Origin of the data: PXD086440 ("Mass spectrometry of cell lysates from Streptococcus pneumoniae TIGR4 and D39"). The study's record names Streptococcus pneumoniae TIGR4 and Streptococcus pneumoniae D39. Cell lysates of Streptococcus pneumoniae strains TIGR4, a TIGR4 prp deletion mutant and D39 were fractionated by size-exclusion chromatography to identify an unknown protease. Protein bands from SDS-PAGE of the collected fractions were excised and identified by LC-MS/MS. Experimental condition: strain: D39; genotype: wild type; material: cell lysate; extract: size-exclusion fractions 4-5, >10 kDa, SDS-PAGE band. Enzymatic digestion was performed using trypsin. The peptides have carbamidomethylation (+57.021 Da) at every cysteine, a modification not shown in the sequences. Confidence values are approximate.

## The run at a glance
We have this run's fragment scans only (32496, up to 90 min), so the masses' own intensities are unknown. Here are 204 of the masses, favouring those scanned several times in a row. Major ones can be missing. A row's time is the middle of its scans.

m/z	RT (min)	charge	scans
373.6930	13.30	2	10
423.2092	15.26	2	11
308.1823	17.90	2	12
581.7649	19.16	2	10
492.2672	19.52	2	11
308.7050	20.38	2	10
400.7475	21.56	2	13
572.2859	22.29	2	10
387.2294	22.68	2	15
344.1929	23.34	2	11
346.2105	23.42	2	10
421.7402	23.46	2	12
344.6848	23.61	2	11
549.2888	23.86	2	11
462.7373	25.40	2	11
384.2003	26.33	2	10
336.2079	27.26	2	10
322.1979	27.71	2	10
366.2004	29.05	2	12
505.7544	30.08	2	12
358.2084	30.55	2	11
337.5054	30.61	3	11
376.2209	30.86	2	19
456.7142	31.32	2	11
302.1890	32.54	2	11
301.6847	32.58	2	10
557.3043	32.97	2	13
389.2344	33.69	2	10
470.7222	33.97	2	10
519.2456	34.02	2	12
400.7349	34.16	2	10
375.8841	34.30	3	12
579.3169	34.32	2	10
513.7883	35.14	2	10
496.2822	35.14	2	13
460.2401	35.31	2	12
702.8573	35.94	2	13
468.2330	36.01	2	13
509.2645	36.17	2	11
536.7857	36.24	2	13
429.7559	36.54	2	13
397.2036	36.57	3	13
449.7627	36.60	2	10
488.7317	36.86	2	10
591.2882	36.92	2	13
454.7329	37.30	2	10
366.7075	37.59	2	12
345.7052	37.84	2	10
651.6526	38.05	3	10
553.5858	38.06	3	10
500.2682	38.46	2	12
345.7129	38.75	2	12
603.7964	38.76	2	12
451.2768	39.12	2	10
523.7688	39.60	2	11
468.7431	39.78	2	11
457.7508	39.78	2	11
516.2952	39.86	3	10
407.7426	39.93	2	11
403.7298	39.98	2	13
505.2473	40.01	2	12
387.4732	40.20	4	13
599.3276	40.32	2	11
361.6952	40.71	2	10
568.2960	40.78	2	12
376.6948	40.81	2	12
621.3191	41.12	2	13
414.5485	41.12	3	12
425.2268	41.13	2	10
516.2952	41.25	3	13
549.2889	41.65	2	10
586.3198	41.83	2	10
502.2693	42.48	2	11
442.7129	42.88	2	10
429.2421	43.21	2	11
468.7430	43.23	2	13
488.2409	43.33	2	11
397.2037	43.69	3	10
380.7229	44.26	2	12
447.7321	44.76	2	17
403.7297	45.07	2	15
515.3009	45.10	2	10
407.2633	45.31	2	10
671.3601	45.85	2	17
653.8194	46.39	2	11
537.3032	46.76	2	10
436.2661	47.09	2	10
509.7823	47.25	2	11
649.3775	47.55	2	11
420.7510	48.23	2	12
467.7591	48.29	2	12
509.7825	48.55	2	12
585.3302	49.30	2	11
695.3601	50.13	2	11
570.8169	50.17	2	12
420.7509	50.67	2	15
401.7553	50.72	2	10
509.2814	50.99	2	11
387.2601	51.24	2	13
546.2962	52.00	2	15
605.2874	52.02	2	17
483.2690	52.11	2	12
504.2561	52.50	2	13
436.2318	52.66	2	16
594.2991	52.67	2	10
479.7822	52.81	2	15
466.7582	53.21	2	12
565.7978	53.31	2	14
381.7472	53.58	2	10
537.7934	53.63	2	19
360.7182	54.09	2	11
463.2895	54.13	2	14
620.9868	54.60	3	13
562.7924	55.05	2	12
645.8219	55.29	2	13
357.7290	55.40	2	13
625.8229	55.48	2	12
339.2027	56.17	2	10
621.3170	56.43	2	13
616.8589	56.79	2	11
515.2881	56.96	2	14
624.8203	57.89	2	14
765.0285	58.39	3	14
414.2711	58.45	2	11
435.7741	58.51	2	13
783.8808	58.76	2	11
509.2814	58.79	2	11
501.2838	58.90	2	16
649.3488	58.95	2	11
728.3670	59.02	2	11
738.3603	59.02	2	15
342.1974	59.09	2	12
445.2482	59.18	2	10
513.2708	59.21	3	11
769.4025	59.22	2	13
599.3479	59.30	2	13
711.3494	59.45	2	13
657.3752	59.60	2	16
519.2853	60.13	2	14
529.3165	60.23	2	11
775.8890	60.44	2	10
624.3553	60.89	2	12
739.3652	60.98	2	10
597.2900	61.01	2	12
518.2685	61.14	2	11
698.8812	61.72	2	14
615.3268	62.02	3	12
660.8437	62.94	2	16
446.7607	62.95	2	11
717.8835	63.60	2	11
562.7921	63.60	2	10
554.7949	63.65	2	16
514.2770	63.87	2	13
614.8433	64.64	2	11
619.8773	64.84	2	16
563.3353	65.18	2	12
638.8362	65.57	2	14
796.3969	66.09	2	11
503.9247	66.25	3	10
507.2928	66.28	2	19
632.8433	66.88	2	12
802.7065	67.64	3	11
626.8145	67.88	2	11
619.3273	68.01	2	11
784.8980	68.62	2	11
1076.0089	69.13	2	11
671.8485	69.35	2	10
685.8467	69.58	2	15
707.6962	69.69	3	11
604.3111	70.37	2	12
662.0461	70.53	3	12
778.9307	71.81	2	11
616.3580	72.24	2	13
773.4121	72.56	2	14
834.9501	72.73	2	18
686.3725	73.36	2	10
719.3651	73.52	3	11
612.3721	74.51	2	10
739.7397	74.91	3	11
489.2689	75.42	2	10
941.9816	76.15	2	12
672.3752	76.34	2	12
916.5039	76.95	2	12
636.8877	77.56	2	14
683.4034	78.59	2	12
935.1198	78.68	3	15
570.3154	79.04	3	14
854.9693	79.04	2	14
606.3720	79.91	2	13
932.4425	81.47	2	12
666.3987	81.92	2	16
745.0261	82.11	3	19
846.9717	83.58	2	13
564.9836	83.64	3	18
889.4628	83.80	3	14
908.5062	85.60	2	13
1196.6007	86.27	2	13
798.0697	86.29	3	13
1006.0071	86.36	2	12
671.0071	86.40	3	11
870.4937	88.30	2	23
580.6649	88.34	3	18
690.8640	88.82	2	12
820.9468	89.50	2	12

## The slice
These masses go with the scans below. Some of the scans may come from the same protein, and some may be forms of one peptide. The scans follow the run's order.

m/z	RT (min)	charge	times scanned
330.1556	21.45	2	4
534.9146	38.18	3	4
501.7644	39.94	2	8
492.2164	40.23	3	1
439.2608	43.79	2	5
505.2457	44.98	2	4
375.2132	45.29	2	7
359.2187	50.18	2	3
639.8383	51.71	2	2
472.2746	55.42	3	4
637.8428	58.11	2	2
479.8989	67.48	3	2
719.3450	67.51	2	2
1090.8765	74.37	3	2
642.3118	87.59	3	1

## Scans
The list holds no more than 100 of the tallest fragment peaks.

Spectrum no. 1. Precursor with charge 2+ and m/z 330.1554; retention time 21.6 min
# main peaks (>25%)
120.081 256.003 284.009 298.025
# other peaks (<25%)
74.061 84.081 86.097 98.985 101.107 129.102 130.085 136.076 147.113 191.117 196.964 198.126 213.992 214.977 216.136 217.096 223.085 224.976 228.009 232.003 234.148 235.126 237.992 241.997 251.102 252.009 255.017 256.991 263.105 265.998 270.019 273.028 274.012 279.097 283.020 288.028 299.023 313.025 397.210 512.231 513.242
Likeliest peptide: not identified

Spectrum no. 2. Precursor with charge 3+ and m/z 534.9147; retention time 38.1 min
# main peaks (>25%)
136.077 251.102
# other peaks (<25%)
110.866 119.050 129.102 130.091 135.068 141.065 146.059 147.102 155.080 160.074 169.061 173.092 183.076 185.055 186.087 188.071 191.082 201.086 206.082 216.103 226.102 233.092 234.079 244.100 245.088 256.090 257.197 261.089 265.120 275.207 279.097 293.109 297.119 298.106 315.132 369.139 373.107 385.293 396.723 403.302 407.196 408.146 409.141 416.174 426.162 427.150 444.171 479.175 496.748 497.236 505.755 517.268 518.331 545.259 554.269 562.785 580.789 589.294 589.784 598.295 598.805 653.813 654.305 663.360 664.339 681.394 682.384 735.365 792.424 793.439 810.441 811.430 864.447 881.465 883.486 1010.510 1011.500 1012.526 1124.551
Likeliest peptide: DYEANEAEYDKKK 99%
Identified fragments: 129.102 = y1-H2O | 136.077 = imm Y | 173.092 = internal-EA-CO | 183.076 = internal-EA-H2O | 186.087 = internal-AN | 201.086 = internal-EA | 251.102 = a2 | 257.197 = y2-H2O | 261.089 = b2-H2O | 275.207 = y2 | 279.097 = b2 | 385.293 = y3-H2O | 396.723 = y6-H2O++ | 403.302 = y3 | 408.146 = b3 | 444.171 = internal-EANE | 479.175 = b4 | 496.748 = y8-H2O++ | 505.755 = y8++ | 518.331 = y4 | 554.269 = y9-NH3++ | 562.785 = y9++ | 589.294 = y10-H2O++ | 589.784 = y10-NH3++ | 598.295 = y10++ | 653.813 = y11-H2O++ | 654.305 = y11-NH3++ | 681.394 = y5 | 792.424 = y6-H2O | 810.441 = y6 | 864.447 = y7-NH3 | 881.465 = y7 | 1010.510 = y8 | 1124.551 = y9

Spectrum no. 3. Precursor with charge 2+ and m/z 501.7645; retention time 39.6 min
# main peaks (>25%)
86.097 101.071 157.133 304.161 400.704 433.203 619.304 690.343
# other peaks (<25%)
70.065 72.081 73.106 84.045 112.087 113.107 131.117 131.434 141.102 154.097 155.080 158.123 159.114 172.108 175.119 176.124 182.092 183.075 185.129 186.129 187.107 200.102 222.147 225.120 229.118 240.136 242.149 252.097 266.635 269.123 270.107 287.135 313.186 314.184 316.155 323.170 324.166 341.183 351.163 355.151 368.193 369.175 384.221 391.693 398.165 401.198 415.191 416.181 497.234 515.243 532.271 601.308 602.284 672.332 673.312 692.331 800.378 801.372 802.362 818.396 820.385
Likeliest peptide: AIQASVEER 99%
Identified fragments: 72.081 = imm V | 84.045 = imm E-H2O | 86.097 = imm L/I | 101.071 = imm Q | 112.087 = imm R-NH3 | 157.133 = a2 | 159.114 = internal-SV-CO | 172.108 = internal-QA-CO | 175.119 = y1 | 176.124 = y1 isotope | 185.129 = b2 | 187.107 = internal-SV | 200.102 = internal-QA | 229.118 = internal-VE | 242.149 = internal-IQ | 266.635 = y4++ | 287.135 = y2-NH3 | 304.161 = y2 | 313.186 = b3 | 384.221 = b4 | 400.704 = y7-H2O++ | 415.191 = y3-H2O | 416.181 = y3-NH3 | 433.203 = y3 | 515.243 = y4-NH3 | 532.271 = y4 | 602.284 = y5-NH3 | 619.304 = y5 | 672.332 = y6-H2O | 673.312 = y6-NH3 | 690.343 = y6 | 800.378 = y7-H2O | 801.372 = y7-NH3 | 818.396 = y7

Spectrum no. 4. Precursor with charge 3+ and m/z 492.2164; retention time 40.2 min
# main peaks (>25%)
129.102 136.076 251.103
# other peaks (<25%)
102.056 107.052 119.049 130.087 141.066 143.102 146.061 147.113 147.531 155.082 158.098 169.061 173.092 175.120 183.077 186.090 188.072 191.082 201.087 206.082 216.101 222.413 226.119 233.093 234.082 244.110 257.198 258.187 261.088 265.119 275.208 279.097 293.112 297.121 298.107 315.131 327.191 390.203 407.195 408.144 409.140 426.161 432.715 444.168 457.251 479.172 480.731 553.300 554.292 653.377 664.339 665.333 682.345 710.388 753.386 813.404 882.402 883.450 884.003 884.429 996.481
Relative to scan 2, the neutral mass is about 128.09 Da lighter. The peaks in common include scan 2's b2, b3, b4 and y2. Moved by the same mass: scan 2's y5 to 553.300 (y4 here), y6 to 682.345 (y5 here), y7 to 753.386 (y6 here).
Likeliest peptide: DYEANEAEYDKK 99%
Identified fragments: 102.056 = imm E | 129.102 = y1-H2O | 130.087 = y1-NH3 | 136.076 = imm Y | 147.113 = y1 | 173.092 = internal-EA-CO | 183.077 = internal-EA-H2O | 186.090 = internal-AN | 201.087 = internal-EA | 251.103 = a2 | 257.198 = y2-H2O | 261.088 = b2-H2O | 265.119 = internal-YE-CO | 275.208 = y2 | 279.097 = b2 | 293.112 = internal-YE | 297.121 = internal-EAN-H2O | 315.131 = internal-EAN | 407.195 = internal-YDK | 408.144 = b3 | 432.715 = y7-H2O++ | 479.172 = b4 | 553.300 = y4 | 664.339 = y5-H2O | 682.345 = y5 | 753.386 = y6 | 996.481 = y8

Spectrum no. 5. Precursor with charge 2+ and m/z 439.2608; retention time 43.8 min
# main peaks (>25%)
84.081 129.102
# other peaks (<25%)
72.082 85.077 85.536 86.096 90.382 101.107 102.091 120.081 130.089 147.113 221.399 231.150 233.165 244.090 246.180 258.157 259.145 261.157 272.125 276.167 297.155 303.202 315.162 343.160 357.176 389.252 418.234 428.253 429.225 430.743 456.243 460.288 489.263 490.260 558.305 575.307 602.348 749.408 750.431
Likeliest peptide: KFLADGVK 99%
Identified fragments: 72.082 = imm V | 84.081 = imm K-NH3 | 86.096 = imm L/I | 101.107 = a1 | 120.081 = imm F | 129.102 = y1-H2O | 147.113 = y1 | 244.090 = internal-ADG | 246.180 = y2 | 258.157 = b2-H2O | 259.145 = b2-NH3 | 272.125 = internal-DGV | 276.167 = b2 | 303.202 = y3 | 343.160 = internal-ADGV | 357.176 = internal-LADG | 389.252 = b3 | 418.234 = y4 | 430.743 = precursor-NH3++ | 460.288 = b4 | 489.263 = y5 | 575.307 = b5 | 602.348 = y6 | 749.408 = y7

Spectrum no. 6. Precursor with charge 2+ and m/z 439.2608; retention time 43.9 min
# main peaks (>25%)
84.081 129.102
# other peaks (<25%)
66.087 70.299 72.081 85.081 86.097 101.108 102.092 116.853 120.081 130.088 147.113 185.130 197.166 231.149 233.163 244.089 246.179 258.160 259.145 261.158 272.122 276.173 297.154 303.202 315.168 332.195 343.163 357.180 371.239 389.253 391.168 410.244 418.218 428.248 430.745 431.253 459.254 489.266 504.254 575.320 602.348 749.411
The same precursor as scan 5 and at about the same time. Shared peaks include scan 5's b3, b5, y1, y2, y3, y5, y6 and y7.
Likeliest peptide: KFLADGVK 99%
Identified fragments: 72.081 = imm V | 84.081 = imm K-NH3 | 86.097 = imm L/I | 101.108 = a1 | 120.081 = imm F | 129.102 = y1-H2O | 130.088 = y1-NH3 | 147.113 = y1 | 246.179 = y2 | 258.160 = b2-H2O | 259.145 = b2-NH3 | 272.122 = internal-DGV | 276.173 = b2 | 303.202 = y3 | 332.195 = internal-FLA | 343.163 = internal-ADGV | 371.239 = b3-H2O | 389.253 = b3 | 430.745 = precursor-NH3++ | 489.266 = y5 | 575.320 = b5 | 602.348 = y6 | 749.411 = y7

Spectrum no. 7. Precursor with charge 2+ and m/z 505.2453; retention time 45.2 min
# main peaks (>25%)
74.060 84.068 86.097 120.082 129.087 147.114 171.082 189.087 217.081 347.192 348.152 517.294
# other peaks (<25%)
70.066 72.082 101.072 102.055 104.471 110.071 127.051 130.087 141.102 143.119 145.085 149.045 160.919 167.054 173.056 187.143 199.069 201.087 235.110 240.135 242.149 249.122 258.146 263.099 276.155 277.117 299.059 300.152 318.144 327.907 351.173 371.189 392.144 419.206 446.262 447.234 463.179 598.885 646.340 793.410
Likeliest peptide: TDFEAVAEK 99%
Identified fragments: 72.082 = imm V | 74.060 = a1 | 102.055 = imm E | 120.082 = imm F | 130.087 = y1-NH3 | 147.114 = y1 | 189.087 = a2 | 199.069 = b2-H2O | 201.087 = internal-EA | 217.081 = b2 | 242.149 = internal-AVA | 249.122 = internal-FE-CO | 258.146 = y2-H2O | 276.155 = y2 | 277.117 = internal-FE | 347.192 = y3 | 392.144 = internal-DFE | 446.262 = y4 | 463.179 = internal-DFEA | 517.294 = y5 | 646.340 = y6 | 793.410 = y7

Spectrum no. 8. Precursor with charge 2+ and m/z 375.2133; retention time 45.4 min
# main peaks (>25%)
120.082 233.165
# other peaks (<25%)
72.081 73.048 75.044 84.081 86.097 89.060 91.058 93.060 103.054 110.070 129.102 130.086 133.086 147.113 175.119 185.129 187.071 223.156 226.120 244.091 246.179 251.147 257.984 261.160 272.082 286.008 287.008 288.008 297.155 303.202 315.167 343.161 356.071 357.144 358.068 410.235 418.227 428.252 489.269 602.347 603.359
Compared with scan 5, this peptide measures about 128.10 Da lighter. The peaks in common include scan 5's y1, y2, y3, y4, y5 and y6. Moved by the same mass: scan 5's b3 to 261.160 (b2 here).
Likeliest peptide: FLADGVK 99%
Identified fragments: 72.081 = imm V | 84.081 = imm K-NH3 | 86.097 = imm L/I | 120.082 = imm F | 129.102 = y1-H2O | 130.086 = y1-NH3 | 147.113 = y1 | 185.129 = internal-LA | 187.071 = internal-AD | 233.165 = a2 | 244.091 = internal-ADG | 246.179 = y2 | 261.160 = b2 | 303.202 = y3 | 343.161 = internal-ADGV | 418.227 = y4 | 489.269 = y5 | 602.347 = y6

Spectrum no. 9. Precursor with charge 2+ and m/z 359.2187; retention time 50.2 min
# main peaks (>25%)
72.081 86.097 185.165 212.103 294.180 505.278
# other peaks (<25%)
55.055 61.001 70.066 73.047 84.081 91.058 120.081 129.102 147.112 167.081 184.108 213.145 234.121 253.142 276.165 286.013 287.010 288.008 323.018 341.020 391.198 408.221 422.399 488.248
Likeliest peptide: no peptide assigned

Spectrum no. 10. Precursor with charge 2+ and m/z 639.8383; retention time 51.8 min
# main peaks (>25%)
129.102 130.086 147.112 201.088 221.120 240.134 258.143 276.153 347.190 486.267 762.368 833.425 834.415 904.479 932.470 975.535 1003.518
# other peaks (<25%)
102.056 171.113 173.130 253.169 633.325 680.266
Relative to scan 7, the neutral mass is about 269.19 Da heavier. Shared peaks include scan 7's y1, y2 and y3. Moved by the same mass: scan 7's b2 to 486.267 (b4 here).
Likeliest peptide: IRTDFEAVAEK 99%
Identified fragments: 102.056 = imm E | 129.102 = y1-H2O | 130.086 = y1-NH3 | 147.112 = y1 | 171.113 = internal-AV | 253.169 = b2-NH3 | 258.143 = y2-H2O | 276.153 = y2 | 347.190 = y3 | 486.267 = b4 | 633.325 = b5 | 762.368 = b6 | 833.425 = b7 | 904.479 = a8 | 932.470 = b8 | 1003.518 = b9

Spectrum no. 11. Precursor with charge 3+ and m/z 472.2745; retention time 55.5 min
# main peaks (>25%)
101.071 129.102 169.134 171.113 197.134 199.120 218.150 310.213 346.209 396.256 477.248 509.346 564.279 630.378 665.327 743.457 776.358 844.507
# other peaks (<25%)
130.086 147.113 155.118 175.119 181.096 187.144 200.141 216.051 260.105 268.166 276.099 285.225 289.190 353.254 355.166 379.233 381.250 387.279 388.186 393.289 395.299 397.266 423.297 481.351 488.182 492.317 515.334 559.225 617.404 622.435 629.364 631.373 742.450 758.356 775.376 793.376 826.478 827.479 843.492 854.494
Likeliest peptide: KAPVLIQTSMGAAK 99%
Identified fragments: 101.071 = imm Q | 129.102 = y1-H2O | 130.086 = y1-NH3 | 147.113 = y1 | 200.141 = b2 | 218.150 = y2 | 260.105 = internal-MGA | 268.166 = internal-APV | 276.099 = internal-SMG | 289.190 = y3 | 310.213 = internal-PVL | 346.209 = y4 | 379.233 = b4-NH3 | 381.250 = internal-APVL | 388.186 = y8-H2O++ | 396.256 = b4 | 423.297 = internal-PVLI | 477.248 = y5 | 481.351 = a5 | 492.317 = b5-NH3 | 509.346 = b5 | 564.279 = y6 | 622.435 = b6 | 665.327 = y7 | 775.376 = y8-H2O | 776.358 = y8-NH3 | 793.376 = y8

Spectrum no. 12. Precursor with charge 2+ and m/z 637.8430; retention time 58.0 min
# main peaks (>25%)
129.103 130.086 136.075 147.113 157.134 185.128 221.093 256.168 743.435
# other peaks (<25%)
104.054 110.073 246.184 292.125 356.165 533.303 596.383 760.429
Likeliest peptide: IAAMQNLSAEVK 99%
Identified fragments: 104.054 = imm M | 129.103 = y1-H2O | 130.086 = y1-NH3 | 147.113 = y1 | 157.134 = a2 | 185.128 = b2 | 246.184 = y2 | 256.168 = b3 | 533.303 = y5 | 760.429 = y7

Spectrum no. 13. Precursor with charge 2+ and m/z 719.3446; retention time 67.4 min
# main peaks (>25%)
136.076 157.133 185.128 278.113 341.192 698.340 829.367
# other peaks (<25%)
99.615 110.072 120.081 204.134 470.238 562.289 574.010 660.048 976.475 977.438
Likeliest peptide: AIYNFMLDEHGK 99%
Identified fragments: 110.072 = imm H | 120.081 = imm F | 136.076 = imm Y | 157.133 = a2 | 185.128 = b2 | 204.134 = y2 | 278.113 = internal-YN | 341.192 = y3 | 470.238 = y4 | 698.340 = y6 | 976.475 = y8

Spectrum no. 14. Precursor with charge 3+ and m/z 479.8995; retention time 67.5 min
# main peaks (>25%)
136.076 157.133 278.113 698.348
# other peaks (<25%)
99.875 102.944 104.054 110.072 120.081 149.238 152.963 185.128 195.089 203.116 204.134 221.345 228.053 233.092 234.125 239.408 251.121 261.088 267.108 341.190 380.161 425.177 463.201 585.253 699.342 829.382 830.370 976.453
Same neutral mass as scan 13, in a different charge state and at about the same time. The peaks in common include scan 13's b2, y2, y3, y6 and y8.
Likeliest peptide: AIYNFMLDEHGK 99%
Identified fragments: 104.054 = imm M | 110.072 = imm H | 120.081 = imm F | 136.076 = imm Y | 157.133 = a2 | 185.128 = b2 | 195.089 = internal-HG | 204.134 = y2 | 267.108 = internal-EH | 278.113 = internal-YN | 341.190 = y3 | 425.177 = internal-YNF | 585.253 = y5 | 698.348 = y6 | 829.382 = y7 | 976.453 = y8

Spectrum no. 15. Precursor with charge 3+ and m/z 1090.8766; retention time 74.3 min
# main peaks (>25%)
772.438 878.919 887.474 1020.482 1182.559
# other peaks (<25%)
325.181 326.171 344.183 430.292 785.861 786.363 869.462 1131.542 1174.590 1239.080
Likeliest peptide: LTEFTTTLPNIPADSVPVGADEDDNVEVRR 90%
Identified fragments: 326.171 = b3-H2O | 344.183 = b3 | 430.292 = y3 | 772.438 = y6 | 785.861 = y14++ | 786.363 = y14++ isotope | 869.462 = y7-H2O | 878.919 = y16++ | 887.474 = y7 | 1020.482 = y19++ | 1131.542 = y9 | 1182.559 = y22++

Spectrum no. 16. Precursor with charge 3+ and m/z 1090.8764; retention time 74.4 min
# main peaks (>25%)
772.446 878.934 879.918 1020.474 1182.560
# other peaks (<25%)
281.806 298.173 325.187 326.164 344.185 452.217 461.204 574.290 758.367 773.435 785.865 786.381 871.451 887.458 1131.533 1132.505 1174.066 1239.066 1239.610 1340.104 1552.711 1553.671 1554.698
Same precursor as scan 15 and at about the same time. Shared peaks include that scan's b3, y6, y7, y9, y14++, y16++, y19++ and y22++.
Likeliest peptide: LTEFTTTLPNIPADSVPVGADEDDNVEVRR 90%
Identified fragments: 325.187 = internal-LPN | 326.164 = b3-H2O | 344.185 = b3 | 574.290 = b5-H2O | 772.446 = y6 | 785.865 = y14++ | 878.934 = y16++ | 887.458 = y7 | 1020.474 = y19++ | 1131.533 = y9 | 1174.066 = y22-NH3++ | 1182.560 = y22++ | 1552.711 = y14-H2O

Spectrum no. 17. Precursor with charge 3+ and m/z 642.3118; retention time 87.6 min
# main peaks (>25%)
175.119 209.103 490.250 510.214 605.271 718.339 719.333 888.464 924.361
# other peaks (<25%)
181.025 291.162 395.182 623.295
Likeliest peptide: AHWDLGEDLGILDWER 99%
Identified fragments: 175.119 = y1 | 209.103 = b2 | 395.182 = b3 | 490.250 = y3 | 510.214 = b4 | 605.271 = y4 | 623.295 = b5 | 718.339 = y5 | 888.464 = y7

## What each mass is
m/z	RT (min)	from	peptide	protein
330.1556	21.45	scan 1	unknown	-
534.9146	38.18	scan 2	DYEANEAEYDKKK	fba
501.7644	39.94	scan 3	AIQASVEER	fba
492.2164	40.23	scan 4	DYEANEAEYDKK	fba
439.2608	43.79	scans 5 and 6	KFLADGVK	fba
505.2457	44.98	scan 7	TDFEAVAEK	serS
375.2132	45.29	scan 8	FLADGVK	fba
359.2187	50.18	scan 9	unknown	-
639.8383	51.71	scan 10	IRTDFEAVAEK	serS
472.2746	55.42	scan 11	KAPVLIQTSMGAAK	fba
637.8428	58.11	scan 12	IAAMQNLSAEVK	serS
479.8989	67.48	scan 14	AIYNFMLDEHGK	serS
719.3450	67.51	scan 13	AIYNFMLDEHGK	serS
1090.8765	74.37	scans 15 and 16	LTEFTTTLPNIPADSVPVGADEDDNVEVRR	serS
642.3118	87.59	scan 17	AHWDLGEDLGILDWER	serS

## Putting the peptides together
- Scans 2, 3, 4, 5, 6, 8 and 11: 6 peptides of Fructose-bisphosphate aldolase (fba, P0A4S1). These scans cover residues 42-55, 249-261 and 267-283 of its 293 residues.
- Scans 7, 10, 12, 13, 14, 15, 16 and 17: 6 peptides of Serine--tRNA ligase (serS, Q04M63). These scans cover residues 7-17, 73-84, 97-126, 139-154 and 176-187 of its 424 residues.